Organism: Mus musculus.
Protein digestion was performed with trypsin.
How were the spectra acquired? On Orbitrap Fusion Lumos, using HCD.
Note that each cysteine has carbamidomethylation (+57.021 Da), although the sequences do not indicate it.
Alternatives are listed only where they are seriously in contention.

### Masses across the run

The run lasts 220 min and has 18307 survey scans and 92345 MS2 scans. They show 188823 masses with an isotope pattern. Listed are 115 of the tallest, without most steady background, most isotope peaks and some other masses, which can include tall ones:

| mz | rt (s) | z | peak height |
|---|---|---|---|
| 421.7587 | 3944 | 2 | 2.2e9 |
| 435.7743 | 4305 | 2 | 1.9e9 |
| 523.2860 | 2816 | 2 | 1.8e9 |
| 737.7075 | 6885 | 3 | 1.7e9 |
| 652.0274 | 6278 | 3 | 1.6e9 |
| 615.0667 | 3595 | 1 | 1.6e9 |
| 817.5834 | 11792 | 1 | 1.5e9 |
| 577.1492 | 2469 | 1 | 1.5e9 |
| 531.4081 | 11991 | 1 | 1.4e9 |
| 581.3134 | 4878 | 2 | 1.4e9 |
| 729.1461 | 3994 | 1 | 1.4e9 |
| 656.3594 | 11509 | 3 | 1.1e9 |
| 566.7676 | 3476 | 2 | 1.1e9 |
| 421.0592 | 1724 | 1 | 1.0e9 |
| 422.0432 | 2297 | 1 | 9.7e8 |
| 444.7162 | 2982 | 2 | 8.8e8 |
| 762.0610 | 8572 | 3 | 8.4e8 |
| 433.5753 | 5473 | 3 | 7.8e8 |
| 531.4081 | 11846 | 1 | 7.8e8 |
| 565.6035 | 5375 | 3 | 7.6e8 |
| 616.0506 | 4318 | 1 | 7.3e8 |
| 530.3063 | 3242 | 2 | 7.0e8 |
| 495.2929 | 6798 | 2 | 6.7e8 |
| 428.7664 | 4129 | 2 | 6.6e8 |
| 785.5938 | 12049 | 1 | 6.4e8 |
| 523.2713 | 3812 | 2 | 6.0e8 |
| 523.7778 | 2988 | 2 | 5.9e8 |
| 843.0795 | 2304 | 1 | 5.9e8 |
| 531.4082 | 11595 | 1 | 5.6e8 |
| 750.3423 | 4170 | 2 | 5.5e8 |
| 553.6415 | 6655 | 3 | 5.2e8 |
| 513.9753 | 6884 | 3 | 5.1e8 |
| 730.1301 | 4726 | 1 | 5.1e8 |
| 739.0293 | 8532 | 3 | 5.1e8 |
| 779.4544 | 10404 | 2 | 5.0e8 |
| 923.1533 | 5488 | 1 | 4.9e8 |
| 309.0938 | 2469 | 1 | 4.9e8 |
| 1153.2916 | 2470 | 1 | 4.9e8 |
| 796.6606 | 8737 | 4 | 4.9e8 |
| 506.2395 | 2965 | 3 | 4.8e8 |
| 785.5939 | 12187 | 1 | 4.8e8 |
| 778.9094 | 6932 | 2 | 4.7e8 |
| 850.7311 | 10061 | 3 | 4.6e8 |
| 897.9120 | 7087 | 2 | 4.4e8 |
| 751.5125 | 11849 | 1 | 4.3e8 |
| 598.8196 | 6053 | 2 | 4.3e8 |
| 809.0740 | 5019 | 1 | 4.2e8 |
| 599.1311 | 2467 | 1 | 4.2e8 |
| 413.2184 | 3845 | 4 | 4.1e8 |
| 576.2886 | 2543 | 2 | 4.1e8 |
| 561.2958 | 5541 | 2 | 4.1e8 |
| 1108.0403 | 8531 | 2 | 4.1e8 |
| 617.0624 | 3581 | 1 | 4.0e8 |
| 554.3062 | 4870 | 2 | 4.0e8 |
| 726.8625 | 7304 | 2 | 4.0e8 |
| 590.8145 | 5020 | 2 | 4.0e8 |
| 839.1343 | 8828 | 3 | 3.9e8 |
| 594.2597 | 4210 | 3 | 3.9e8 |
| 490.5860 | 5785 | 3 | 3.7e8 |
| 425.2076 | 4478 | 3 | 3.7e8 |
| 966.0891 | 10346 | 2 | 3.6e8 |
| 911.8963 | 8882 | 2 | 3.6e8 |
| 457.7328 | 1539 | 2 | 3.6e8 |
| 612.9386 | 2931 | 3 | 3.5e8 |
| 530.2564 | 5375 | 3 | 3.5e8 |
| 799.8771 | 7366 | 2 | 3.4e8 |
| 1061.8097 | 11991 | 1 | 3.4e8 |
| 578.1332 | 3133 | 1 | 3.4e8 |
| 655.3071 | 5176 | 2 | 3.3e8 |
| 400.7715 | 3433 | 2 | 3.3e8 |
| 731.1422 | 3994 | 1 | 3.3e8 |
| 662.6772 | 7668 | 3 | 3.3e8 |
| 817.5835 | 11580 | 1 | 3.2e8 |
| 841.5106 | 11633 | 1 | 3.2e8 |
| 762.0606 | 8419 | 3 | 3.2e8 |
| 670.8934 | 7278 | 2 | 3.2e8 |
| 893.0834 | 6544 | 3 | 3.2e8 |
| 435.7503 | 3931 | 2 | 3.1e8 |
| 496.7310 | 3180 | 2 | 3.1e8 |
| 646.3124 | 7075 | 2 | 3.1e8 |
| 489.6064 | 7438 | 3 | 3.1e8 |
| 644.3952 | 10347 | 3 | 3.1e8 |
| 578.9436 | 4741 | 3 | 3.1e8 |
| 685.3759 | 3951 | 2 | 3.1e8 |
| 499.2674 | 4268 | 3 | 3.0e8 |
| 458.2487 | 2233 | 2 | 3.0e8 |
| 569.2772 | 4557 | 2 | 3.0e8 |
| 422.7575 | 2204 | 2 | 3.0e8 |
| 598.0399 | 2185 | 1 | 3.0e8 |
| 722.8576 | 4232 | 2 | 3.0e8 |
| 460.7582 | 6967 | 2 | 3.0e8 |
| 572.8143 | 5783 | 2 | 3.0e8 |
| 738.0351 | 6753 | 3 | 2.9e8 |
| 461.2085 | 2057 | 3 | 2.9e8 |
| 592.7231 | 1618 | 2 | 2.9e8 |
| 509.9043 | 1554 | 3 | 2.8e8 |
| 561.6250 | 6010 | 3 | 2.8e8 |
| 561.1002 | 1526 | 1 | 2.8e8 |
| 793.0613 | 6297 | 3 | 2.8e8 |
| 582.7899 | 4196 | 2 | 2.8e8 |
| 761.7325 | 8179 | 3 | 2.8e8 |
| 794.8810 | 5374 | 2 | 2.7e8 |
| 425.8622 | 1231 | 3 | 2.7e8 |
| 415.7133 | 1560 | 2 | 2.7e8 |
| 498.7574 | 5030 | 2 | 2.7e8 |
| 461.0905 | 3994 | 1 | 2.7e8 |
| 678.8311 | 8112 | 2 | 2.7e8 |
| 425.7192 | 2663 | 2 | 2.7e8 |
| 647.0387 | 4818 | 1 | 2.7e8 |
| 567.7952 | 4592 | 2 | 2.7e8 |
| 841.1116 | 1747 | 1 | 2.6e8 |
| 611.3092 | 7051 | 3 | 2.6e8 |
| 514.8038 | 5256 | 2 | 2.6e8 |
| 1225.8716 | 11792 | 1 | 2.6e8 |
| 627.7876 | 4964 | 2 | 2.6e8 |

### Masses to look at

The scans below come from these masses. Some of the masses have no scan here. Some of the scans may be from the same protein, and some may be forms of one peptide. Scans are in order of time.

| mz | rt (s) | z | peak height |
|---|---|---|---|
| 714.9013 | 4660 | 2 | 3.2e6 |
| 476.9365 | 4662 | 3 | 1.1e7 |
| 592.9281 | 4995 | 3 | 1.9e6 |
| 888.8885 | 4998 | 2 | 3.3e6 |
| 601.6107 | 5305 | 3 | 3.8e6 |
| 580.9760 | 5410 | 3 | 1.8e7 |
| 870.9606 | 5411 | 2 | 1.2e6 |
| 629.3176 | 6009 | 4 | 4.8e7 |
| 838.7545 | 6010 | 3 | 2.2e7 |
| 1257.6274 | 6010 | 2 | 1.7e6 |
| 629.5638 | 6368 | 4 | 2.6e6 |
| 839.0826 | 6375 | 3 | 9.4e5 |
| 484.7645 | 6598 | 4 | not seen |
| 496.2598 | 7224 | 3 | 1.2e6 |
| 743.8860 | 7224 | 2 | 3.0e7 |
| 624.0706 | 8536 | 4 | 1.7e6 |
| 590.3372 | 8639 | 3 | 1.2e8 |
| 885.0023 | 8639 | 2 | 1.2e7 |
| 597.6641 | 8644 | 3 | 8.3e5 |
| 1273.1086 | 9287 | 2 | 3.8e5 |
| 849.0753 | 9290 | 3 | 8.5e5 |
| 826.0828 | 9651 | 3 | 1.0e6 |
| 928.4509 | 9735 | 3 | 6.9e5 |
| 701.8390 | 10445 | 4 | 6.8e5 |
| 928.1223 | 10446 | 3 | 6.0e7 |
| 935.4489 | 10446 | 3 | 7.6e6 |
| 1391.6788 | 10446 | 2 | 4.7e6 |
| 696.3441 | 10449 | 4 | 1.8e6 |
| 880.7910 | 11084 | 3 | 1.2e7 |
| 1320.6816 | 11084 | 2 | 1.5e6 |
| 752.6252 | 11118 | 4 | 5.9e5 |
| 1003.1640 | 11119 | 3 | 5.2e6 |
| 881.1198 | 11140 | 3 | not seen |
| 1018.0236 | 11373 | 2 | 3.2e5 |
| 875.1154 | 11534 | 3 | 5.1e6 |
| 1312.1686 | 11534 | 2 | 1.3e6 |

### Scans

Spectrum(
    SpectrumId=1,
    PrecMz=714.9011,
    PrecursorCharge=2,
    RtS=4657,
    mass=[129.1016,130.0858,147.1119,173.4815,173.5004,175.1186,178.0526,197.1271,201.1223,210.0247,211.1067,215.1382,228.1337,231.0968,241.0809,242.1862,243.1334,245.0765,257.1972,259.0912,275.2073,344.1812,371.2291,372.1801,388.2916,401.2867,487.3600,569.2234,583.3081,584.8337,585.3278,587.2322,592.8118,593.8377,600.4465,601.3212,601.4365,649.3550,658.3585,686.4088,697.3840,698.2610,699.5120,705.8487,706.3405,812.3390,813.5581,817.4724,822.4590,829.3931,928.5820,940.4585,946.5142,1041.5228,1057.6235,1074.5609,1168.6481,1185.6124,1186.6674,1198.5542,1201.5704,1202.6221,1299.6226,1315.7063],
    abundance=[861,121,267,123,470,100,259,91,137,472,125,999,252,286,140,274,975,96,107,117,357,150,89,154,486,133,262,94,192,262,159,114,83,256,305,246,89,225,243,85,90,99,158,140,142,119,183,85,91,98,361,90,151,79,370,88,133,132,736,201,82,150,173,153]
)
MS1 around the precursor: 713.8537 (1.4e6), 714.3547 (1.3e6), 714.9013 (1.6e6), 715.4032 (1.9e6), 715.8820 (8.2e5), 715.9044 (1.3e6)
Peak annotations:
147.1119: y1
275.2073: y2
388.2916: y3
487.3600: y4
600.4465: y5
699.5120: y6
813.5581: y7
928.5820: y8
1057.6235: y9
1186.6674: y10
593.8377: y10 2+
1315.7063: y11
658.3585: y11 2+
243.1334: b2
372.1801: b3
129.1016: y1-H2O
130.0858: y1-NH3
257.1972: y2-H2O
1168.6481: y10-H2O
584.8337: y10-H2O 2+
585.3278: y10-NH3 2+
649.3550: y11-H2O 2+
215.1382: a2
344.1812: a3
231.0968: int(EE-CO)
241.0809: int(EE-H2O)
242.1862: int(LK)
245.0765: int(ED)
259.0912: int(EE)
Proposed sequence: LEEEDNVLVLKK
Chance of being right: 99%

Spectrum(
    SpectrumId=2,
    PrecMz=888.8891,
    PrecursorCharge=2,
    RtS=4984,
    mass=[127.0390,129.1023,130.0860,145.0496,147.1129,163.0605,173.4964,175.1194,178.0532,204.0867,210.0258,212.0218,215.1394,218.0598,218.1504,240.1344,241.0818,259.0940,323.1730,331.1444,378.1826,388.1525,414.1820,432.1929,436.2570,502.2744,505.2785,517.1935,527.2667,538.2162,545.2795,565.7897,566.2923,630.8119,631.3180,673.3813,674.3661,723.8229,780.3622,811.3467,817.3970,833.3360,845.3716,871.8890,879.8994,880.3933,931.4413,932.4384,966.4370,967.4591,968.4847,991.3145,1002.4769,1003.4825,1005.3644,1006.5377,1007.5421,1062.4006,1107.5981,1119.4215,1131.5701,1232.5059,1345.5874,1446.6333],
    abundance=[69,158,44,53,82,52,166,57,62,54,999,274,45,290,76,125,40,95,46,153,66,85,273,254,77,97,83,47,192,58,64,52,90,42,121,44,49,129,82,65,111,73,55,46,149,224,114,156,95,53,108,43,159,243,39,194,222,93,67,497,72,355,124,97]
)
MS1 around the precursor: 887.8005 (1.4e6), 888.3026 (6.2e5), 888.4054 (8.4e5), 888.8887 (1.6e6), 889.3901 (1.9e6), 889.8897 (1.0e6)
Peak annotations:
147.1129: y1
218.1504: y2
378.1826: y3
538.2162: y4
811.3467: y7
1062.4006: y10
1119.4215: y11
1232.5059: y12
1345.5874: y13
1446.6333: y14
723.8229: y14 2+
780.3622: y15 2+
218.0598: b2
331.1444: b3
432.1929: b4
545.2795: b5
966.4370: b10
129.1023: y1-H2O
130.0860: y1-NH3
414.1820: b4-H2O
527.2667: b5-H2O
Proposed sequence: GCITIIGGGDTATCCAK with a sodium ion in place of a proton (+21.982 Da); the site is not settled
Chance of being right: 90%

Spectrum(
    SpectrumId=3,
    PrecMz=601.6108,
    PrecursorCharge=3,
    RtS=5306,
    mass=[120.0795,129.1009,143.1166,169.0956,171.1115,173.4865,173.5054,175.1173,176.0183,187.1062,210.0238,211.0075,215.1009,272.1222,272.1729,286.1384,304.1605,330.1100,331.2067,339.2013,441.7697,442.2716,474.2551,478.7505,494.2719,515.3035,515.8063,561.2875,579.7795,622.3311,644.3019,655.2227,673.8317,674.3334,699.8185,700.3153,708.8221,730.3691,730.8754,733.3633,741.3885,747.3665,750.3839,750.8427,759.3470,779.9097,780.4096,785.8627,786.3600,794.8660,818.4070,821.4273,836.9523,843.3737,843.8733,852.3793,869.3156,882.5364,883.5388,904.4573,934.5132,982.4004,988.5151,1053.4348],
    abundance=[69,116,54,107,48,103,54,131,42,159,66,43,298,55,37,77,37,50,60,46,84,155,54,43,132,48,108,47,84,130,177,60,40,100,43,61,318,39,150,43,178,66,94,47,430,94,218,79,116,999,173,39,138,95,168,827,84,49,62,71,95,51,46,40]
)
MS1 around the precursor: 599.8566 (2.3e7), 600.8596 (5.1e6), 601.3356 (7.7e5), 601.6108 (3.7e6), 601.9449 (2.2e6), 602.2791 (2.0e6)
Peak annotations:
175.1173: y1
331.2067: y3
494.2719: y4
622.3311: y5
750.3839: y6
821.4273: y7
934.5132: y8
579.7795: y10 2+
644.3019: y11 2+
708.8221: y12 2+
759.3470: y13 2+
794.8660: y14 2+
852.3793: y15 2+
215.1009: b2
286.1384: b3
869.3156: b8
982.4004: b9
1053.4348: b10
733.3633: y6-NH3
699.8185: y12-H2O 2+
700.3153: y12-NH3 2+
785.8627: y14-H2O 2+
786.3600: y14-NH3 2+
843.3737: y15-H2O 2+
843.8733: y15-NH3 2+
187.1062: a2
Proposed sequence: VDATEESDLAQQYGVR and a sodium ion in place of a proton (+21.982 Da), position not fixed by the fragments
Chance of being right: 90%

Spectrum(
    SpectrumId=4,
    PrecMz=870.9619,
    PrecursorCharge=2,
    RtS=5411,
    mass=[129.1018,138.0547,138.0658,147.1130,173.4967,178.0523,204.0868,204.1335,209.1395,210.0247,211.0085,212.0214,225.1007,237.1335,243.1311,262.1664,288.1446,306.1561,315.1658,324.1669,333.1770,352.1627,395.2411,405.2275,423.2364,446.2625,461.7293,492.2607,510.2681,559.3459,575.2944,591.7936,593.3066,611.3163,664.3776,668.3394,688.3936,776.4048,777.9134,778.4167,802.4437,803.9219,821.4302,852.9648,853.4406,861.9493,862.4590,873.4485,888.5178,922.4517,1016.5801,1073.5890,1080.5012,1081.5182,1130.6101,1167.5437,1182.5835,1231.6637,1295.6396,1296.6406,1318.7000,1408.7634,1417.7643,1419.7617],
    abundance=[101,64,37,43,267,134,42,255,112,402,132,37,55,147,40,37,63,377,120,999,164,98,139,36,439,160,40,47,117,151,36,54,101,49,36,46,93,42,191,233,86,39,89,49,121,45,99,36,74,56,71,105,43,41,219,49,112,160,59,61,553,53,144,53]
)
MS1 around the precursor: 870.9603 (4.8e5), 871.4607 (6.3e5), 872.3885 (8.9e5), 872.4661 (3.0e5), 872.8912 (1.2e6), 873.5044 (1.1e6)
Peak annotations:
147.1130: y1
204.1335: y2
333.1770: y3
446.2625: y4
559.3459: y5
688.3936: y6
888.5178: y8
1016.5801: y10
1073.5890: y11
1130.6101: y12
1231.6637: y13
1318.7000: y14
1417.7643: y15
777.9134: y16 2+
821.4302: y17 2+
324.1669: b3
423.2364: b4
510.2681: b5
611.3163: b6
668.3394: b7
1182.5835: b13
591.7936: b13 2+
1408.7634: b15
129.1018: y1-H2O
315.1658: y3-H2O
306.1561: b3-H2O
405.2275: b4-H2O
492.2607: b5-H2O
593.3066: b6-H2O
922.4517: b11-H2O
461.7293: b11-H2O 2+
395.2411: a4
861.9493: p-H2O 2+
862.4590: p-NH3 2+
209.1395: int(HV-CO)
225.1007: int(SH)
237.1335: int(HV)
778.4167: y16 2+ isotope
Proposed sequence: VSHVSTGGGASLELLEGK
Chance of being right: 99%

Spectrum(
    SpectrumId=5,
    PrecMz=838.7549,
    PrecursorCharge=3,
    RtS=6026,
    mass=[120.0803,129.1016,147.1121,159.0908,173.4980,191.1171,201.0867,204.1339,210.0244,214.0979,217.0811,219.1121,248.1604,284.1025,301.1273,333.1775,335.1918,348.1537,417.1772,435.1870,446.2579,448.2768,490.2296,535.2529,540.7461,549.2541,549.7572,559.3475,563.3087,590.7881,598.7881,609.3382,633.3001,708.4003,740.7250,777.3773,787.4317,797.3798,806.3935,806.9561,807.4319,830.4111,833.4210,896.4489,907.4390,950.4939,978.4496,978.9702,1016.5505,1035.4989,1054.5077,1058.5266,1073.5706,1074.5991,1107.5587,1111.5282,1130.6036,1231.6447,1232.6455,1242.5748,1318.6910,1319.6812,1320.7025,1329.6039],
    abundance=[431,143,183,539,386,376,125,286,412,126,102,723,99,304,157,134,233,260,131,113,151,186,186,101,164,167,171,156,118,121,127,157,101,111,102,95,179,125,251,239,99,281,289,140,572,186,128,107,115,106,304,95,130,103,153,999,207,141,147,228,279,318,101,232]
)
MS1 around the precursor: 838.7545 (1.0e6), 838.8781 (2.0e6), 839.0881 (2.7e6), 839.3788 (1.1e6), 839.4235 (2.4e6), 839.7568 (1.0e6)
Compared with scan 4, this peptide measures about 773.33 Da heavier. Recurring here: scan 4's y2, y3, y4, y5, y11, y12, y13 and y14. Shifted by that mass, divided by the ion's charge: scan 4's b13 2+ to 978.4496 (b19 2+ here).
Peak annotations:
147.1121: y1
204.1339: y2
333.1775: y3
446.2579: y4
559.3475: y5
1016.5505: y10
1073.5706: y11
1130.6036: y12
1231.6447: y13
1318.6910: y14
1107.5587: y22 2+
301.1273: b2
549.2541: b9 2+
598.7881: b10 2+
978.4496: b19 2+
129.1016: y1-H2O
284.1025: b2-NH3
540.7461: b9-NH3 2+
633.3001: b11-H2O 2+
159.0908: immonium W
549.7572: b9 2+ isotope
1232.6455: y13 isotope
Proposed sequence: WNTEDKVSHVSTGGGASLELLEGK
Chance of being right: 99%

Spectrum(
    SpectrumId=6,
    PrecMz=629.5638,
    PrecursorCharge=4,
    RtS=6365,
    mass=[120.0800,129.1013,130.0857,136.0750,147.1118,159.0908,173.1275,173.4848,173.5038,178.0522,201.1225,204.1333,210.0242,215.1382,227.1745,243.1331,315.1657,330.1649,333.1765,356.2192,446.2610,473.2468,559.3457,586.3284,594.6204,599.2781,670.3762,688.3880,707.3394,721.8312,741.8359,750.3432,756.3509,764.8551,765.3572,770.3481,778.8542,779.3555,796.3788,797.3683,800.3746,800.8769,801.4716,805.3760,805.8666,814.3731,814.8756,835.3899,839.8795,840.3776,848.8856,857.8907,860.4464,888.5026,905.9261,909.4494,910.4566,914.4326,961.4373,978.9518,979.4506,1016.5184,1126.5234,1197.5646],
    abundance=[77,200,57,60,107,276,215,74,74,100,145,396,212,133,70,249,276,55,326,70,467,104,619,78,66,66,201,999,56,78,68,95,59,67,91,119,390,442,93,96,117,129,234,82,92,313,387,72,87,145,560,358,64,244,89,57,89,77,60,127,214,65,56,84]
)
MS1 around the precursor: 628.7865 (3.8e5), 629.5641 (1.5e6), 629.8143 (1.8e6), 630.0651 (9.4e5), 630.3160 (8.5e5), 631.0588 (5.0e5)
Relative to scan 5, the neutral mass is about 0.98 Da heavier. Recurring here: that scan's y1, y2, y3, y4 and y5. Moved by the same mass, divided by the ion's charge: that scan's b10 2+ to 599.2781, b19 2+ to 978.9518.
Peak annotations:
147.1118: y1
204.1333: y2
333.1765: y3
446.2610: y4
559.3457: y5
688.3880: y6
801.4716: y7
888.5026: y8
961.4373: b8
1197.5646: b10
599.2781: b10 2+
721.8312: b13 2+
750.3432: b14 2+
778.8542: b15 2+
814.3731: b16 2+
857.8907: b17 2+
914.4326: b18 2+
978.9518: b19 2+
129.1013: y1-H2O
130.0857: y1-NH3
315.1657: y3-H2O
670.3762: y6-H2O
741.8359: b14-NH3 2+
770.3481: b15-NH3 2+
805.3760: b16-H2O 2+
805.8666: b16-NH3 2+
848.8856: b17-H2O 2+
905.9261: b18-NH3 2+
173.1275: int(SL-CO)
201.1225: int(SL)
215.1382: int(LE-CO)
227.1745: int(LL)
243.1331: int(LE)
330.1649: int(SLE)
356.2192: int(LEL)
159.0908: immonium W
779.3555: b15 2+ isotope
814.8756: b16 2+ isotope
979.4506: b19 2+ isotope
Proposed sequence: WN[Deamidated]TEDKVSHVSTGGGASLELLEGK
Chance of being right: 95%

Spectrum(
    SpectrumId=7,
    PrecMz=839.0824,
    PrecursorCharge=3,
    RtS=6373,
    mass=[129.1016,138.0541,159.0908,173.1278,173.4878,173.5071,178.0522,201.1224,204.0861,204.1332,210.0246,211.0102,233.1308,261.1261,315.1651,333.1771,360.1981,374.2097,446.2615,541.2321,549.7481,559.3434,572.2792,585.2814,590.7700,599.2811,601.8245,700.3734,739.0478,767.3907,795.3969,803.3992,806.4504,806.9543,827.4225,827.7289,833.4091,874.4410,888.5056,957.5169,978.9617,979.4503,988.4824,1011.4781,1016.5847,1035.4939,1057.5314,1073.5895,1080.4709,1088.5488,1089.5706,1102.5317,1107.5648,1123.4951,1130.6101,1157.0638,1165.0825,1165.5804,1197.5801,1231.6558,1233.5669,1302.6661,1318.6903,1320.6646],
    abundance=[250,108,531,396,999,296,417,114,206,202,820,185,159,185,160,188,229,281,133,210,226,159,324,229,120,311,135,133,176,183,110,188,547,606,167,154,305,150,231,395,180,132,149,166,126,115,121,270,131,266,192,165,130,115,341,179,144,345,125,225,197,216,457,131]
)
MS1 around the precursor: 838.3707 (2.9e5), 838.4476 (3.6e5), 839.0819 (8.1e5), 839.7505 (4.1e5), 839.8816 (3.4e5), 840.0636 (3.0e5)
The same neutral mass as scan 6, in a different charge state and at about the same time. Recurring here: scan 6's b10 2+, b19 2+, y2, y3, y4, y5 and y8.
Peak annotations:
204.1332: y2
333.1771: y3
446.2615: y4
559.3434: y5
888.5056: y8
1073.5895: y11
1130.6101: y12
1231.6558: y13
1318.6903: y14
1107.5648: y22 2+
1165.0825: y23 2+
549.7481: b9 2+
599.2811: b10 2+
978.9617: b19 2+
1035.4939: b20 2+
129.1016: y1-H2O
315.1651: y3-H2O
700.3734: y15-H2O 2+
1080.4709: b9-H2O
541.2321: b9-NH3 2+
590.7700: b10-NH3 2+
833.4091: p-NH3 3+
159.0908: immonium W
1165.5804: y23 2+ isotope
Proposed sequence: WN[Deamidated]TEDKVSHVSTGGGASLELLEGK
Chance of being right: 95%

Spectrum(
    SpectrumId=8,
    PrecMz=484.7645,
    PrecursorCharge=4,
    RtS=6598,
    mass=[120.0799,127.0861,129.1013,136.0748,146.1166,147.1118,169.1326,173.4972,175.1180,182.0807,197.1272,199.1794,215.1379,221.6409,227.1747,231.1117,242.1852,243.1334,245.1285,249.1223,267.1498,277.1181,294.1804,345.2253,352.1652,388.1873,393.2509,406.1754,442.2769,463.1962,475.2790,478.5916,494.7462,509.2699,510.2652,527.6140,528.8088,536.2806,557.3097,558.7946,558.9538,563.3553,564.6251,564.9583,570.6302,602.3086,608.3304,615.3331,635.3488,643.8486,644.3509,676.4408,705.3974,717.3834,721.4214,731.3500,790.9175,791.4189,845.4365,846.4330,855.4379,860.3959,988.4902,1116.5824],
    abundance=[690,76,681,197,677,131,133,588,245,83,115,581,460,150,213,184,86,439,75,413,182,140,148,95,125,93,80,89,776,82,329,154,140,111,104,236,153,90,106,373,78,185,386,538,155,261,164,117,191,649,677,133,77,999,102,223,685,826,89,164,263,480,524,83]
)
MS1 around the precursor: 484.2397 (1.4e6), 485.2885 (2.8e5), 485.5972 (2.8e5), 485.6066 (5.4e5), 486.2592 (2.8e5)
Peak annotations:
175.1180: y1
345.2253: y3
442.2769: y4
221.6409: y4 2+
602.3086: y5
731.3500: y6
860.3959: y7
988.4902: y8
494.7462: y8 2+
1116.5824: y9
558.7946: y9 2+
615.3331: y10 2+
643.8486: y11 2+
717.3834: y12 2+
478.5916: y12 3+
790.9175: y13 2+
527.6140: y13 3+
855.4379: y14 2+
570.6302: y14 3+
608.3304: y15 3+
227.1747: b2
846.4330: y14-H2O 2+
199.1794: a2
215.1379: int(LE-CO)
242.1852: int(LK)
243.1334: int(LE)
249.1223: int(EF-CO)
277.1181: int(EF)
352.1652: int(FFG)
120.0799: immonium F
644.3509: y11 2+ isotope
791.4189: y13 2+ isotope
Proposed sequence: ILEFFGLKKEECPAVR
Chance of being right: 99%

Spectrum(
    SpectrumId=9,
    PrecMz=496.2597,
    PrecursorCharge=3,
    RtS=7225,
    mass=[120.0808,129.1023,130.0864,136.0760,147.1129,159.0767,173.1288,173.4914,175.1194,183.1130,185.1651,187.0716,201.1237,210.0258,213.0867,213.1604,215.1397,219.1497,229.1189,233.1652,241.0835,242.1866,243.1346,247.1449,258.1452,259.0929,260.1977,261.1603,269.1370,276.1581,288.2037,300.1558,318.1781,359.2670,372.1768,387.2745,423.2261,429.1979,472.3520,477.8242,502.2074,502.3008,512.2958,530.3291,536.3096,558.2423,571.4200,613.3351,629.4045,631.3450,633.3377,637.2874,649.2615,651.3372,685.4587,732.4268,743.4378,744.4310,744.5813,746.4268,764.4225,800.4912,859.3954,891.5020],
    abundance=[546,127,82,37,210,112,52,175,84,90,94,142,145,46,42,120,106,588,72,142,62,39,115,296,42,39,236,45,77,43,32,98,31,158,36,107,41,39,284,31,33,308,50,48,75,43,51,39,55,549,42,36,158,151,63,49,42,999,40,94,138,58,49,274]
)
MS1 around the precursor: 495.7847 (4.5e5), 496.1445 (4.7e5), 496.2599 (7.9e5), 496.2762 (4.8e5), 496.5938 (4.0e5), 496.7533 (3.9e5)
Peak annotations:
147.1129: y1
260.1977: y2
359.2670: y3
472.3520: y4
571.4200: y5
685.4587: y6
800.4912: y7
187.0716: b2
300.1558: b3
429.1979: b4
558.2423: b5
129.1023: y1-H2O
130.0864: y1-NH3
242.1866: y2-H2O
159.0767: a2
Proposed sequence: DALEEEDNVLVLK
Chance of being right: 99%

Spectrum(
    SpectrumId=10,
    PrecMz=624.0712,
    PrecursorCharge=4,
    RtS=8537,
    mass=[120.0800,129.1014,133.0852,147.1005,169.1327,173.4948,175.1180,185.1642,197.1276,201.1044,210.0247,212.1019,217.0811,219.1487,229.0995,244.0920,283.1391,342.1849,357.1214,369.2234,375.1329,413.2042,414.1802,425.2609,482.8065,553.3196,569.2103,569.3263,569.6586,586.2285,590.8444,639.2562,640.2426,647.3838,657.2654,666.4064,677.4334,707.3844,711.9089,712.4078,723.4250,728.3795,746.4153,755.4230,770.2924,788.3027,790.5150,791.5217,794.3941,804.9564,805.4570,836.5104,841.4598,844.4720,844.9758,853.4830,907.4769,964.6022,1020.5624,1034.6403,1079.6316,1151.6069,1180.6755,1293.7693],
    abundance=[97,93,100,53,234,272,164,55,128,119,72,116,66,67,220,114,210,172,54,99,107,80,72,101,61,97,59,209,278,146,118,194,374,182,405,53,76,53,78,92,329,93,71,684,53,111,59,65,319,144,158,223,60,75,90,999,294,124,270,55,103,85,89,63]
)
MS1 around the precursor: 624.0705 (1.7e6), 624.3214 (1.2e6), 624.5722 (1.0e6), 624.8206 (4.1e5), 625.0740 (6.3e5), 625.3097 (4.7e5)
Peak annotations:
175.1180: y1
425.2609: y3
553.3196: y4
666.4064: y5
723.4250: y6
836.5104: y7
964.6022: y8
482.8065: y8 2+
1079.6316: y9
1180.6755: y10
590.8444: y10 2+
1293.7693: y11
647.3838: y11 2+
711.9089: y12 2+
755.4230: y13 2+
804.9564: y14 2+
853.4830: y15 2+
569.3263: y15 3+
244.0920: b2
375.1329: b3
586.2285: b5
657.2654: b6
788.3027: b7
746.4153: y13-H2O 2+
844.4720: y15-H2O 2+
844.9758: y15-NH3 2+
357.1214: b3-H2O
639.2562: b6-H2O
640.2426: b6-NH3
770.2924: b7-H2O
169.1327: int(PV-CO)
197.1276: int(PV)
212.1019: int(PN)
217.0811: int(SE)
283.1391: int(PNA)
413.2042: int(PVSE)
414.1802: int(MPNA)
569.6586: y15 3+ isotope
712.4078: y12 2+ isotope
805.4570: y14 2+ isotope
Proposed sequence: QDMPNAMPVSELTDKLGLQHLR
Chance of being right: 99%
Apparently also in the isolation window: PMILGYWNVR (2+), giving b2 229.0995, b3 342.1849, y6 794.3941, y7 907.4769, y8 1020.5624, y9 1151.6069

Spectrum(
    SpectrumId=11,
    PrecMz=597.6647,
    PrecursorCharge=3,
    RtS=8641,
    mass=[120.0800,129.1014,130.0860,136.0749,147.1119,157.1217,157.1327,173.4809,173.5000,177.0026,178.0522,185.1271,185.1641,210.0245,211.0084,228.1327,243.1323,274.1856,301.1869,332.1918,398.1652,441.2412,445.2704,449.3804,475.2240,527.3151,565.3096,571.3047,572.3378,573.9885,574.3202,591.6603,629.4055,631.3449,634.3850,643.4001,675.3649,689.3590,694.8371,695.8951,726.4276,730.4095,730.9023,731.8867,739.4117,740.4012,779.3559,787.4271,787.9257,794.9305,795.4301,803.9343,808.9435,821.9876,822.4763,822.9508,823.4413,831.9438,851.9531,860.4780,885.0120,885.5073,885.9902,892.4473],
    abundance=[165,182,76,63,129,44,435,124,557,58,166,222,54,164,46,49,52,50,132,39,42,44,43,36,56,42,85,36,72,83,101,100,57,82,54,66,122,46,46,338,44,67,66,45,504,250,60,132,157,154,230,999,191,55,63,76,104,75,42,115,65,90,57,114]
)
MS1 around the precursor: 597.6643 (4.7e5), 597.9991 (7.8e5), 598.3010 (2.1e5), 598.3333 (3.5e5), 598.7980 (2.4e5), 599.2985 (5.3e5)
Peak annotations:
147.1119: y1
332.1918: y4
445.2704: y5
629.4055: y7
695.8951: y13 2+
739.4117: y14 2+
803.9343: y15 2+
860.4780: y16 2+
573.9885: y16 3+
185.1271: b2
730.4095: b13 2+
787.4271: b15 2+
822.9508: b16 2+
129.1014: y1-H2O
130.0860: y1-NH3
730.9023: y14-NH3 2+
794.9305: y15-H2O 2+
795.4301: y15-NH3 2+
851.9531: y16-NH3 2+
157.1327: a2
591.6603: p-H2O 3+
228.1327: int(LGG)
243.1323: int(LE)
120.0800: immonium F
574.3202: y16 3+ isotope
787.9257: b15 2+ isotope
Proposed sequence: ALESPERPFLAILGGAK with a sodium ion in place of a proton (+21.982 Da); the site is not settled
Chance of being right: 90%

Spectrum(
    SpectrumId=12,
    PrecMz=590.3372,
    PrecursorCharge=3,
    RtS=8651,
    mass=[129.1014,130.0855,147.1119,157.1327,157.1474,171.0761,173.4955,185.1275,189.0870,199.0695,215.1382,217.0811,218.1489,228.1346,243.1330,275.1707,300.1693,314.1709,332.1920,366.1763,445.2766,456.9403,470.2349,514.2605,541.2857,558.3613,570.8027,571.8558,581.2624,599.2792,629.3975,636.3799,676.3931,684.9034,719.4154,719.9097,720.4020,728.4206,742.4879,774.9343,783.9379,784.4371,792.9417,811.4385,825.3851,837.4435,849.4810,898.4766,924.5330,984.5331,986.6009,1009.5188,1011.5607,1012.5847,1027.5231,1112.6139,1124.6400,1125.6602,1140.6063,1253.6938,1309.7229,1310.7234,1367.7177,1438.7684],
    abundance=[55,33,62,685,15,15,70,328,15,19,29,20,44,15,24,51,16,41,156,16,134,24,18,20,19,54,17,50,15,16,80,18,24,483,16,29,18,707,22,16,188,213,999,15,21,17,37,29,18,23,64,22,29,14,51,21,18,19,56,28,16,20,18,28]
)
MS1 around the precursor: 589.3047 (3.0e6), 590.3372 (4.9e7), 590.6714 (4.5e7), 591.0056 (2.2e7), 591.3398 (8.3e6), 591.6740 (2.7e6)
Against scan 11, the neutral mass is about 21.98 Da lighter. Shared peaks include scan 11's b2, y1, y4, y5 and y7. Shifted by that mass, divided by the ion's charge: scan 11's b13 2+ to 719.4154, y13 2+ to 684.9034, y14 2+ to 728.4206, y15 2+ to 792.9417, y16 2+ to 849.4810.
Peak annotations:
147.1119: y1
218.1489: y2
275.1707: y3
332.1920: y4
445.2766: y5
558.3613: y6
629.3975: y7
742.4879: y8
986.6009: y10
571.8558: y11 2+
636.3799: y12 2+
684.9034: y13 2+
728.4206: y14 2+
792.9417: y15 2+
849.4810: y16 2+
185.1275: b2
314.1709: b3
1027.5231: b9
514.2605: b9 2+
1140.6063: b10
570.8027: b10 2+
719.4154: b13 2+
129.1014: y1-H2O
130.0855: y1-NH3
676.3931: y13-NH3 2+
719.9097: y14-NH3 2+
783.9379: y15-H2O 2+
784.4371: y15-NH3 2+
1009.5188: b9-H2O
157.1327: a2
1112.6139: a10
189.0870: int(ES-CO)
199.0695: int(ES-H2O)
215.1382: int(LE-CO)
217.0811: int(ES)
228.1346: int(LGG)
243.1330: int(LE)
470.2349: int(SPER)
Proposed sequence: ALESPERPFLAILGGAK
Chance of being right: 99%

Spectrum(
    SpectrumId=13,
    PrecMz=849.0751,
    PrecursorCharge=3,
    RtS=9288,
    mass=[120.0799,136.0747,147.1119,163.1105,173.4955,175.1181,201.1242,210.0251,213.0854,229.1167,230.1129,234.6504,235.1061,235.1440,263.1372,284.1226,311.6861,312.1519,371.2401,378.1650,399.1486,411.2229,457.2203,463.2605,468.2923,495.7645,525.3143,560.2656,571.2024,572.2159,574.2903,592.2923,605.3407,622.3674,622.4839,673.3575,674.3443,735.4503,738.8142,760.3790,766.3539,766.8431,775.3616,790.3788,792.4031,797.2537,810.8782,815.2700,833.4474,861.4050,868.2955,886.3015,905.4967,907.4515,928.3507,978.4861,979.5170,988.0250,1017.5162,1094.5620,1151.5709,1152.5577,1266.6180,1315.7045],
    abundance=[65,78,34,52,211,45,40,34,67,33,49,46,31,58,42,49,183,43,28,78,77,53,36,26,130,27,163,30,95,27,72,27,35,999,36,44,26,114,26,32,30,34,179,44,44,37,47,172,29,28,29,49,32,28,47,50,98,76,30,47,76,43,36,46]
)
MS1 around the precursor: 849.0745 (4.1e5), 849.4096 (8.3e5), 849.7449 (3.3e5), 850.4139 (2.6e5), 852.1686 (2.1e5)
Peak annotations:
175.1181: y1
371.2401: y3
468.2923: y4
234.6504: y4 2+
525.3143: y5
622.3674: y6
311.6861: y6 2+
735.4503: y7
979.5170: y9
1094.5620: y10
1151.5709: y11
775.3616: y15 2+
810.8782: y16 2+
263.1372: b2
378.1650: b3
592.2923: b5
605.3407: y6-NH3
833.4474: y8-NH3
766.3539: y15-H2O 2+
766.8431: y15-NH3 2+
574.2903: b5-H2O
673.3575: b6-H2O
760.3790: b7-H2O
907.4515: b8-H2O
978.4861: b9-H2O
235.1440: a2
201.1242: int(TV)
213.0854: int(PD)
229.1167: int(DL)
235.1061: int(SF)
284.1226: int(APD)
399.1486: int(PDAD)
571.2024: int(PDADGD)
120.0799: immonium F
136.0747: immonium Y
Proposed sequence: YVDLTVSFAPDADGDEDLPGPPVR
Chance of being right: 99%

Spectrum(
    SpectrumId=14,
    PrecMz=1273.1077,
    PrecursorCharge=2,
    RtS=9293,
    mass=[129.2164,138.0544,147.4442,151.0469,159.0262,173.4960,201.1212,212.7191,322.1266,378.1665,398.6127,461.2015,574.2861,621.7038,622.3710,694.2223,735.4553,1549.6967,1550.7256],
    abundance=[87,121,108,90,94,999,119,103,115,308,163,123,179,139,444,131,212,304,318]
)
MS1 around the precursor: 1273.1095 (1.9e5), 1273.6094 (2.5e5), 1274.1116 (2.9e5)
Same neutral mass as scan 13, at another charge and at about the same time. Recurring here: that scan's b3, y6 and y7.
Peak annotations:
622.3710: y6
735.4553: y7
1549.6967: y15
378.1665: b3
574.2861: b5-H2O
Proposed sequence: YVDLTVSFAPDADGDEDLPGPPVR
Chance of being right: 60%

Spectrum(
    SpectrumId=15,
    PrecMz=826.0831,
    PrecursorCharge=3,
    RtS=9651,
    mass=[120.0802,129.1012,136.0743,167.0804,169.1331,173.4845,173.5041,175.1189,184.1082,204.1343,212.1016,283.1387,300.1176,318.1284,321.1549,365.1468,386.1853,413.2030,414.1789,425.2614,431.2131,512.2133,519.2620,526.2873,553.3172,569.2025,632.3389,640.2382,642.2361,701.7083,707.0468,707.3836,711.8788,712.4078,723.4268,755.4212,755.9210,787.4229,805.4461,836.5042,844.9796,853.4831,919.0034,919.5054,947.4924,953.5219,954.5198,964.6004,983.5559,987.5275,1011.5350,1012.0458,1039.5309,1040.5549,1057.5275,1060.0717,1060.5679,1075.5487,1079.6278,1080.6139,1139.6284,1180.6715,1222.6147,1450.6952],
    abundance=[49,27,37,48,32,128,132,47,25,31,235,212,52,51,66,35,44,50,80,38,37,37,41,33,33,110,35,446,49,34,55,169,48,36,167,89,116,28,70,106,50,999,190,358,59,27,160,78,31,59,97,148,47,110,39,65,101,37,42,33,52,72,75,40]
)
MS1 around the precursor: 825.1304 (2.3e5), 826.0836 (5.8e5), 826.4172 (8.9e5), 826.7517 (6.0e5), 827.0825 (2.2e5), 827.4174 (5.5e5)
Compared with scan 10, this peptide measures about 17.03 Da lighter. Recurring here: scan 10's y4, y6, y7, y8, y9, y10, y13 2+ and y15 2+. Moved by the same mass: scan 10's b5 to 569.2025, b6 to 640.2382.
Peak annotations:
175.1189: y1
425.2614: y3
553.3172: y4
723.4268: y6
836.5042: y7
964.6004: y8
1079.6278: y9
1180.6715: y10
755.4212: y13 2+
853.4831: y15 2+
919.0034: y16 2+
954.5198: y17 2+
1011.5350: y18 2+
1060.0717: y19 2+
707.0468: y19 3+
569.2025: b5
640.2382: b6
844.9796: y15-NH3 2+
184.1082: int(PN-CO)
212.1016: int(PN)
283.1387: int(PNA)
413.2030: int(PVSE)
414.1789: int(MPNA)
526.2873: int(PVSEL)
755.9210: y13 2+ isotope
919.5054: y16 2+ isotope
1060.5679: y19 2+ isotope
Proposed sequence: [Gln->pyro-Glu]-QDMPNAMPVSELTDKLGLQHLR
Chance of being right: 99%
Apparently also in the isolation window: TTDIFQTVDLWEGK (2+), giving y2 204.1343, b3 318.1284, b4 431.2131, y5 632.3389, y10 1222.6147

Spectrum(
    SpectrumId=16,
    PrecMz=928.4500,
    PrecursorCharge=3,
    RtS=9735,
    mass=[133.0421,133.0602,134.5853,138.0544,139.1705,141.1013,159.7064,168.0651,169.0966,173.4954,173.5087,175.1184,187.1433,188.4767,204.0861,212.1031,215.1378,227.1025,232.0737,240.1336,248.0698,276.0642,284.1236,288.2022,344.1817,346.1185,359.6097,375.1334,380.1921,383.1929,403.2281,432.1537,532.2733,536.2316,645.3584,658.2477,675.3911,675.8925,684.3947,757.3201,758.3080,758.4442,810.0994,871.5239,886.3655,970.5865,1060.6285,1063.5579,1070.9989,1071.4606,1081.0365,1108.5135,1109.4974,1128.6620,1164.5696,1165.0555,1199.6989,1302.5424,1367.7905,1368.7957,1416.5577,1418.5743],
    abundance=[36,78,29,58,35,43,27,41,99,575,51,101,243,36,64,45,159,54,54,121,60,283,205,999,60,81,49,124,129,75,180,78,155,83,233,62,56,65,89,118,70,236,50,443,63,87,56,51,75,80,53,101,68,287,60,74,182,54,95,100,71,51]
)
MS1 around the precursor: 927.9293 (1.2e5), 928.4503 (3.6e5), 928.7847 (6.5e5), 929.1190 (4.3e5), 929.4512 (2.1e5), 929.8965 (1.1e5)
Peak annotations:
175.1184: y1
288.2022: y2
403.2281: y3
532.2733: y4
645.3584: y5
758.4442: y6
871.5239: y7
970.5865: y8
1128.6620: y10
1199.6989: y11
1367.7905: y13
684.3947: y13 2+
1063.5579: y20 2+
276.0642: b2
375.1334: b3
432.1537: b4
658.2477: b6
757.3201: b7
886.3655: b8
1071.4606: b10
1416.5577: b13
675.3911: y13-H2O 2+
675.8925: y13-NH3 2+
248.0698: a2
141.1013: int(PA-CO)
169.0966: int(PA)
212.1031: int(NP)
227.1025: int(PE)
232.0737: int(AC)
240.1336: int(PAA)
284.1236: int(GPE)
346.1185: int(NAC)
383.1929: int(VGPE)
133.0421: immonium C(cam)
1368.7957: y13 isotope
Proposed sequence: DCVGPEVENACANPAAGTVILLEN[Deamidated]LR
Chance of being right: 99%

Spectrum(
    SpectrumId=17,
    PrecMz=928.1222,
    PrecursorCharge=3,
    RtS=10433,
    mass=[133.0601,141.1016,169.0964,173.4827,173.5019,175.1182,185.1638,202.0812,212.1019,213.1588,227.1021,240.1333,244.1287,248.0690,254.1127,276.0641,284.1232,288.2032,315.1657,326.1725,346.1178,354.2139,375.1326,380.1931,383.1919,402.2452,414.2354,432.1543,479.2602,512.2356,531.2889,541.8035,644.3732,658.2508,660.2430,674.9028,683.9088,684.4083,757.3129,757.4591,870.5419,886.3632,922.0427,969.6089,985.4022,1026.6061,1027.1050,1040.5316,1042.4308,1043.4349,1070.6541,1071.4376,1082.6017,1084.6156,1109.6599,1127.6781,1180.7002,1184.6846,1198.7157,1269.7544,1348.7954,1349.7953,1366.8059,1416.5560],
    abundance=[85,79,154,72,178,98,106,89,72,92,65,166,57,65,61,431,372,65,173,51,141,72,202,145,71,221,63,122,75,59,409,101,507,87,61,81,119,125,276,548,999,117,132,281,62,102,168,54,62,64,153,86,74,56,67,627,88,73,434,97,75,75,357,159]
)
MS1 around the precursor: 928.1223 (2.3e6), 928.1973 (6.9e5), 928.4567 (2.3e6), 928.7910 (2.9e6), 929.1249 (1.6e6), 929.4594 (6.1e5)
Relative to scan 16, the neutral mass is about 0.98 Da lighter. Recurring here: that scan's b4, b6, b7, b8, b10, b13, y1 and y2. Moved by the same mass: that scan's y3 to 402.2452, y4 to 531.2889, y5 to 644.3732, y6 to 757.4591, y7 to 870.5419.
Peak annotations:
175.1182: y1
288.2032: y2
402.2452: y3
531.2889: y4
644.3732: y5
757.4591: y6
870.5419: y7
969.6089: y8
1070.6541: y9
1127.6781: y10
1198.7157: y11
1269.7544: y12
1366.8059: y13
683.9088: y13 2+
276.0641: b2
375.1326: b3
432.1543: b4
658.2508: b6
757.3129: b7
886.3632: b8
1071.4376: b10
1416.5560: b13
1109.6599: y10-H2O
1180.7002: y11-H2O
1348.7954: y13-H2O
674.9028: y13-H2O 2+
248.0690: a2
141.1016: int(PA-CO)
169.0964: int(PA)
185.1638: int(VI-CO)
212.1019: int(NP)
213.1588: int(VI)
227.1021: int(PE)
240.1333: int(PAA)
284.1232: int(GPE)
326.1725: int(PEV)
346.1178: int(NAC)
383.1919: int(VGPE)
684.4083: y13 2+ isotope
1349.7953: y13-H2O isotope
Proposed sequence: DCVGPEVENACANPAAGTVILLENLR
Chance of being right: 99%

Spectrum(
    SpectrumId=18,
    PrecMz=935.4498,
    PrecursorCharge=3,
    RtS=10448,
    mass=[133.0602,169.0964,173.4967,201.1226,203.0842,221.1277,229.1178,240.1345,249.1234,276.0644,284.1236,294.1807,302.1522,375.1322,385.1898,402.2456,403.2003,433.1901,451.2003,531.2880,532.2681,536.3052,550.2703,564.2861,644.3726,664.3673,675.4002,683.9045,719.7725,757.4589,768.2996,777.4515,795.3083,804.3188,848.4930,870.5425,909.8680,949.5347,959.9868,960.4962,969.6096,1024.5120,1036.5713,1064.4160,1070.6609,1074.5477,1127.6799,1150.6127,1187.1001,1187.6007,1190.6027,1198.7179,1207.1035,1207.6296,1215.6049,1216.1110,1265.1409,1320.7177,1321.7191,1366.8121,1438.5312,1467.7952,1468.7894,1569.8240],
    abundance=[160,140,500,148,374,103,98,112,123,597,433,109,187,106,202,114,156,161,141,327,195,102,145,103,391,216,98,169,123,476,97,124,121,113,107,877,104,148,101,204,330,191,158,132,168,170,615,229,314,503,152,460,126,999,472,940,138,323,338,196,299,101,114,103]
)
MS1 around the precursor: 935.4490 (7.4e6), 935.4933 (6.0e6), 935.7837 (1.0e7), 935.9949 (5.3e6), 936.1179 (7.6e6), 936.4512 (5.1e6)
Relative to scan 17, the neutral mass is about 21.98 Da heavier. Recurring here: that scan's y6, y7, y8, y9, y10, y11, y13 and y13 2+. Moved by the same mass: that scan's b13 to 1438.5312.
Peak annotations:
402.2456: y3
531.2880: y4
644.3726: y5
757.4589: y6
870.5425: y7
969.6096: y8
1070.6609: y9
1127.6799: y10
1198.7179: y11
1366.8121: y13
683.9045: y13 2+
1024.5120: y19 2+
1187.1001: y22 2+
1215.6049: y23 2+
1265.1409: y24 2+
276.0644: b2
375.1322: b3
1438.5312: b13
675.4002: y13-NH3 2+
1207.1035: y23-NH3 2+
169.0964: int(PA)
201.1226: int(TV)
229.1178: int(EV)
240.1345: int(PAA)
284.1236: int(GPE)
1187.6007: y22 2+ isotope
1216.1110: y23 2+ isotope
Proposed sequence: DCVGPEVENACANPAAGTVILLENLR with a sodium ion in place of a proton (+21.982 Da); the site is not settled
Chance of being right: 90%

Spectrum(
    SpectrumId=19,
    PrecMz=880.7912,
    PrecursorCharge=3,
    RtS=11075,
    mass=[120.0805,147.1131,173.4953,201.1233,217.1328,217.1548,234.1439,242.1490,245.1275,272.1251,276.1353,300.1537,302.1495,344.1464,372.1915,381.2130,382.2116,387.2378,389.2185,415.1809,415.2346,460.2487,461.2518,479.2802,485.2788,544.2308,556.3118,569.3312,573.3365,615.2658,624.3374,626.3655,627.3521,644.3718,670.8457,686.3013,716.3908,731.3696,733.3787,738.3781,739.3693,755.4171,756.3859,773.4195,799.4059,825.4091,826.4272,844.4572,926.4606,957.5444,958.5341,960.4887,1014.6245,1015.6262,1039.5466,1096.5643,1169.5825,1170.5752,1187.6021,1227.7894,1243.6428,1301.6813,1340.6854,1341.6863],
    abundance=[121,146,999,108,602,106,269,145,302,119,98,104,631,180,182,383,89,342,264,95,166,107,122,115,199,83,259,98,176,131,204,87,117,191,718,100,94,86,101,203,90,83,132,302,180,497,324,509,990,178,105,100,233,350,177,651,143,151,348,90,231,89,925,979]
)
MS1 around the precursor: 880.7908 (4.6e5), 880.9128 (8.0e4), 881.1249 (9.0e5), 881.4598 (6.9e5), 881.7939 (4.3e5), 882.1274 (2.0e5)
Peak annotations:
147.1131: y1
234.1439: y2
381.2130: y3
624.3374: y6
738.3781: y7
825.4091: y8
926.4606: y9
1039.5466: y10
1096.5643: y11
1243.6428: y12
1340.6854: y13
670.8457: y13 2+
276.1353: b2
389.2185: b3
573.3365: b5
644.3718: b6
773.4195: b7
844.4572: b8
957.5444: b9
1187.6021: b11
372.1915: b3-NH3
485.2788: b4-NH3
556.3118: b5-NH3
626.3655: b6-H2O
627.3521: b6-NH3
755.4171: b7-H2O
756.3859: b7-NH3
1169.5825: b11-H2O
1170.5752: b11-NH3
217.1328: int(PF-CO)
245.1275: int(PF)
272.1251: int(AAE)
300.1537: int(AID)
302.1495: int(PFG)
344.1464: int(IDD)
415.1809: int(AIDD)
415.2346: int(IPFG)
120.0805: immonium F
1341.6863: y13 isotope
Proposed sequence: QFLLAAEAIDDIPFGITSNSGVFSK
Chance of being right: 99%

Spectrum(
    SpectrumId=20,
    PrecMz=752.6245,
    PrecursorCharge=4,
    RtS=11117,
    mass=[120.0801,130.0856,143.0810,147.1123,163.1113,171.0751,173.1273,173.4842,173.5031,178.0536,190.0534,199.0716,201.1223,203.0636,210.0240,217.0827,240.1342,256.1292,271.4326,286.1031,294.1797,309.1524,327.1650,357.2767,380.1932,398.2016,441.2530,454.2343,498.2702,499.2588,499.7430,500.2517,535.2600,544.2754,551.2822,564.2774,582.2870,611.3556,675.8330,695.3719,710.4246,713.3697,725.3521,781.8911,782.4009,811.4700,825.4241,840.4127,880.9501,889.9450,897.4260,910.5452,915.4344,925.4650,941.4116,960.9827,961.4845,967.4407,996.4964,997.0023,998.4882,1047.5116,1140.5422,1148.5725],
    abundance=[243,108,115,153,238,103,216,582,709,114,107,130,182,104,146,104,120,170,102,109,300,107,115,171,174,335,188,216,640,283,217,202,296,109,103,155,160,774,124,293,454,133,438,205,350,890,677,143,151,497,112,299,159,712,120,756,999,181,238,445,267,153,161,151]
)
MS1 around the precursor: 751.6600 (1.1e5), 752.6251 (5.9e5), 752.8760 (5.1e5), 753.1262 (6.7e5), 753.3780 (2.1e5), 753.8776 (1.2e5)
Peak annotations:
147.1123: y1
294.1797: y2
441.2530: y3
498.2702: y4
611.3556: y5
710.4246: y6
811.4700: y7
910.5452: y8
675.8330: y12 2+
725.3521: y13 2+
825.4241: y15 2+
889.9450: y16 2+
925.4650: y17 2+
960.9827: y18 2+
996.4964: y19 2+
256.1292: b3
327.1650: b4
398.2016: b5
499.2588: b6
713.3697: b8
915.4344: b10
130.0856: y1-NH3
880.9501: y16-H2O 2+
309.1524: b4-H2O
380.1932: b5-H2O
582.2870: b7-H2O
695.3719: b8-H2O
782.4009: b9-H2O
897.4260: b10-H2O
998.4882: b11-H2O
1140.5422: b13-H2O
143.0810: int(AA)
173.1273: int(LS-CO)
199.0716: int(DT-H2O)
201.1223: int(LS)
217.0827: int(DT)
240.1342: int(PAA)
120.0801: immonium F
961.4845: y18 2+ isotope
997.0023: y19 2+ isotope
Proposed sequence: TGPAATTLSDTAAAESLVDSSEVTVIGFFK plus a sodium ion in place of a proton (+21.982 Da), site not determined
Chance of being right: 90%

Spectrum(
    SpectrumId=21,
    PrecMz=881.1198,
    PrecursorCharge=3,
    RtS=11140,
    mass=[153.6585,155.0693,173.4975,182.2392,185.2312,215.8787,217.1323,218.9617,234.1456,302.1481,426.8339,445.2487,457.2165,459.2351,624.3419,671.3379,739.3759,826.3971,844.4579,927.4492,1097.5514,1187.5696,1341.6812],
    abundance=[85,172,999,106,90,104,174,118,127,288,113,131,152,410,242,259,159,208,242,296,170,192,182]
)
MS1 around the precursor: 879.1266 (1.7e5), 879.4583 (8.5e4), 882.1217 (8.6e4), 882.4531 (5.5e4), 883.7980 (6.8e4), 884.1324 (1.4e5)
Compared with scan 19, the neutral mass is about 0.99 Da heavier. Shared peaks include that scan's b8, y2 and y6. Shifted by that mass: scan 19's y7 to 739.3759, y8 to 826.3971, y9 to 927.4492, y11 to 1097.5514, y13 to 1341.6812.
Peak annotations:
234.1456: y2
624.3419: y6
739.3759: y7
826.3971: y8
927.4492: y9
1097.5514: y11
1341.6812: y13
671.3379: y13 2+
844.4579: b8
Proposed sequence: QFLLAAEAIDDIPFGITSN[Deamidated]SGVFSK
Chance of being right: 90%

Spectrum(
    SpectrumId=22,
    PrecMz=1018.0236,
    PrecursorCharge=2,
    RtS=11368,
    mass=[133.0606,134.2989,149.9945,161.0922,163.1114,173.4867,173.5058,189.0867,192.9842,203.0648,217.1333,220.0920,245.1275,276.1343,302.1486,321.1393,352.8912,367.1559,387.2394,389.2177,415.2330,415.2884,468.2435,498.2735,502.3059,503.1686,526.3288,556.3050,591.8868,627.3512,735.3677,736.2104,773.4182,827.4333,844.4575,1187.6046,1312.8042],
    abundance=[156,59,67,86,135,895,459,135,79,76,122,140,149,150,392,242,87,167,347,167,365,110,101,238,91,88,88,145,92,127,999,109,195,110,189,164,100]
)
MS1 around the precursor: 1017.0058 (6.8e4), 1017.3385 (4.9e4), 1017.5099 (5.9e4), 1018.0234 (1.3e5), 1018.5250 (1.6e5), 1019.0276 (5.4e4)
Relative to scan 19, the neutral mass is about 605.32 Da lighter. Shared peaks include that scan's b2, b3, b7, b8 and b11. Shifted by that mass: scan 19's y7 to 133.0606 (y1 here), y8 to 220.0920 (y2 here), y9 to 321.1393 (y3 here), y13 to 735.3677 (y7 here).
Peak annotations:
133.0606: y1
220.0920: y2
321.1393: y3
735.3677: y7
276.1343: b2
389.2177: b3
502.3059: b4
773.4182: b7
844.4575: b8
1187.6046: b11
203.0648: y2-NH3
627.3512: b6-NH3
827.4333: b8-NH3
302.1486: int(PFG)
415.2330: int(IPFG)
Proposed sequence: QFLLAAEAIDDIPFGITSN
Chance of being right: 99%

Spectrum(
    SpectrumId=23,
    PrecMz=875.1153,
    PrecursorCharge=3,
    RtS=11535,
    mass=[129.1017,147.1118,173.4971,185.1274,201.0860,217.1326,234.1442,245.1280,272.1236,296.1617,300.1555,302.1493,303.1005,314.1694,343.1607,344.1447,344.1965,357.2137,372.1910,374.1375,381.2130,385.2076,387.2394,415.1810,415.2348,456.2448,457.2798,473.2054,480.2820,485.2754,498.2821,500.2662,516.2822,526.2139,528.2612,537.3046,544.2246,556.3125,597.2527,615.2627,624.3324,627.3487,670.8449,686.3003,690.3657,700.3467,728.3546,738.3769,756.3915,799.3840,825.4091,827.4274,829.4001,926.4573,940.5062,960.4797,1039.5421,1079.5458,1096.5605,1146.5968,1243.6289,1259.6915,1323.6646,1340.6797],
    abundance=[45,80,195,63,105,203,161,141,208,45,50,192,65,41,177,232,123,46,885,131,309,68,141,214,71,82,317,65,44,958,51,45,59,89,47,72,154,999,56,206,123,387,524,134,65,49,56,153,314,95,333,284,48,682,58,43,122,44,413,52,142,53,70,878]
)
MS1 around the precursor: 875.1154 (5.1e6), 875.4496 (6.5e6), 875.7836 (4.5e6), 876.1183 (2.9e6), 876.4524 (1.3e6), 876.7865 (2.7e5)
Against scan 19, this peptide measures about 17.03 Da lighter. The peaks in common include scan 19's y7, y8, y9, y10, y11, y12, y13 and y13 2+. Moved by the same mass: scan 19's b3 to 372.1910, b5 to 556.3125, b6 to 627.3487, b7 to 756.3915, b8 to 827.4274.
Peak annotations:
147.1118: y1
234.1442: y2
381.2130: y3
480.2820: y4
537.3046: y5
624.3324: y6
738.3769: y7
825.4091: y8
926.4573: y9
1039.5421: y10
1096.5605: y11
1243.6289: y12
1340.6797: y13
670.8449: y13 2+
372.1910: b3
485.2754: b4
556.3125: b5
627.3487: b6
756.3915: b7
827.4274: b8
940.5062: b9
129.1017: y1-H2O
1323.6646: y13-NH3
344.1965: a3
457.2798: a4
185.1274: int(LA)
201.0860: int(AE)
217.1326: int(PF-CO)
245.1280: int(PF)
272.1236: int(AAE)
296.1617: int(EAI-H2O)
300.1555: int(AID)
302.1493: int(PFG)
314.1694: int(EAI)
343.1607: int(AAEA)
344.1447: int(IDD)
385.2076: int(LAAE)
415.1810: int(AIDD)
415.2348: int(IPFG)
516.2822: int(PFGIT)
Proposed sequence: [Gln->pyro-Glu]-QFLLAAEAIDDIPFGITSNSGVFSK
Chance of being right: 99%

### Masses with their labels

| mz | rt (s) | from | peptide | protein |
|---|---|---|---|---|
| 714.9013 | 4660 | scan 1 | LEEEDNVLVLKK | P4hb |
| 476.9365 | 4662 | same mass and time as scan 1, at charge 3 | LEEEDNVLVLKK | P4hb |
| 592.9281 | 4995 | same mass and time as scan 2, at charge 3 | GCITIIGGGDTATCCAK and a sodium ion in place of a proton (+21.982 Da), position not fixed by the fragments | Pgk1 |
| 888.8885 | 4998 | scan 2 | GCITIIGGGDTATCCAK with a sodium ion in place of a proton (+21.982 Da); the site is not settled | Pgk1 |
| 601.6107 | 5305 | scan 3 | VDATEESDLAQQYGVR with a sodium ion in place of a proton (+21.982 Da); the site is not settled | P4hb |
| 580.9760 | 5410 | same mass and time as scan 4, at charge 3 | VSHVSTGGGASLELLEGK | Pgk1 (or a close relative) |
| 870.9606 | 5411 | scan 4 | VSHVSTGGGASLELLEGK | Pgk1 (or a close relative) |
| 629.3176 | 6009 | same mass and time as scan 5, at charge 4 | WNTEDKVSHVSTGGGASLELLEGK | Pgk1 |
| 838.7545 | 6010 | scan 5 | WNTEDKVSHVSTGGGASLELLEGK | Pgk1 |
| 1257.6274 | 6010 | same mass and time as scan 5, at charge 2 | WNTEDKVSHVSTGGGASLELLEGK | Pgk1 |
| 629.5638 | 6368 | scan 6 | WN[Deamidated]TEDKVSHVSTGGGASLELLEGK | Pgk1 |
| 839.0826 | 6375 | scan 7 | WN[Deamidated]TEDKVSHVSTGGGASLELLEGK | Pgk1 |
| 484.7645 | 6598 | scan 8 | ILEFFGLKKEECPAVR | P4hb |
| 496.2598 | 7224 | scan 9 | DALEEEDNVLVLK | P4hb |
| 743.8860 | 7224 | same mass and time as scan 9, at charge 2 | DALEEEDNVLVLK | P4hb |
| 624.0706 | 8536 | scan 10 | QDMPNAMPVSELTDKLGLQHLR | Arf5 |
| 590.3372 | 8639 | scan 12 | ALESPERPFLAILGGAK | Pgk1 |
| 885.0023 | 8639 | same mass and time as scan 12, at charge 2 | ALESPERPFLAILGGAK | Pgk1 |
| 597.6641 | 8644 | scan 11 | ALESPERPFLAILGGAK plus a sodium ion in place of a proton (+21.982 Da), site not determined | Pgk1 |
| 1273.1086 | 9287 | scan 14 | YVDLTVSFAPDADGDEDLPGPPVR (uncertain) | Uba6, if the peptide is right |
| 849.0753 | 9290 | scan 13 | YVDLTVSFAPDADGDEDLPGPPVR | Uba6 |
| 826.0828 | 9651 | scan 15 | [Gln->pyro-Glu]-QDMPNAMPVSELTDKLGLQHLR | Arf5 |
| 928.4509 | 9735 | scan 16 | DCVGPEVENACANPAAGTVILLEN[Deamidated]LR | Pgk1 |
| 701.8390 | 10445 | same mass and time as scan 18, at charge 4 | DCVGPEVENACANPAAGTVILLENLR plus a sodium ion in place of a proton (+21.982 Da), site not determined | Pgk1 |
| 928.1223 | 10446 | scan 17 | DCVGPEVENACANPAAGTVILLENLR | Pgk1 |
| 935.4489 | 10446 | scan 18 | DCVGPEVENACANPAAGTVILLENLR + a sodium ion in place of a proton (+21.982 Da) (site open) | Pgk1 |
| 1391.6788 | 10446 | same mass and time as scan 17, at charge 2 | DCVGPEVENACANPAAGTVILLENLR | Pgk1 |
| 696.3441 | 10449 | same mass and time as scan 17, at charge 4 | DCVGPEVENACANPAAGTVILLENLR | Pgk1 |
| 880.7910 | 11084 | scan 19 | QFLLAAEAIDDIPFGITSNSGVFSK | P4hb |
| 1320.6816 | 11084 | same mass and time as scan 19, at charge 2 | QFLLAAEAIDDIPFGITSNSGVFSK | P4hb |
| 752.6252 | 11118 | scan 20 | TGPAATTLSDTAAAESLVDSSEVTVIGFFK with a sodium ion in place of a proton (+21.982 Da); the site is not settled | P4hb |
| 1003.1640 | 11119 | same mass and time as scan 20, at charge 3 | TGPAATTLSDTAAAESLVDSSEVTVIGFFK and a sodium ion in place of a proton (+21.982 Da), position not fixed by the fragments | P4hb |
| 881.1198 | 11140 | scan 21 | QFLLAAEAIDDIPFGITSN[Deamidated]SGVFSK | P4hb |
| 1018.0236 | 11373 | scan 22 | QFLLAAEAIDDIPFGITSN | P4hb |
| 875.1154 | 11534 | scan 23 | [Gln->pyro-Glu]-QFLLAAEAIDDIPFGITSNSGVFSK | P4hb |
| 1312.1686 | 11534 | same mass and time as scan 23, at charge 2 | [Gln->pyro-Glu]-QFLLAAEAIDDIPFGITSNSGVFSK | P4hb |

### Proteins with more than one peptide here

- Scans 1, 3, 8, 9, 19, 20, 21, 22 and 23: 7 peptides of Protein disulfide-isomerase (P4hb, P09103). These scans cover residues 20-33, 84-99, 135-164, 173-197 and 303-318 of its 509 residues.
- Scans 2, 4, 5, 6, 7, 11, 12, 16, 17 and 18: 5 peptides of Phosphoglycerate kinase 1 (Pgk1, P09411). These scans cover residues 98-123, 200-216 and 366-406 of its 417 residues. 1 of the peptides could also come from a close relative.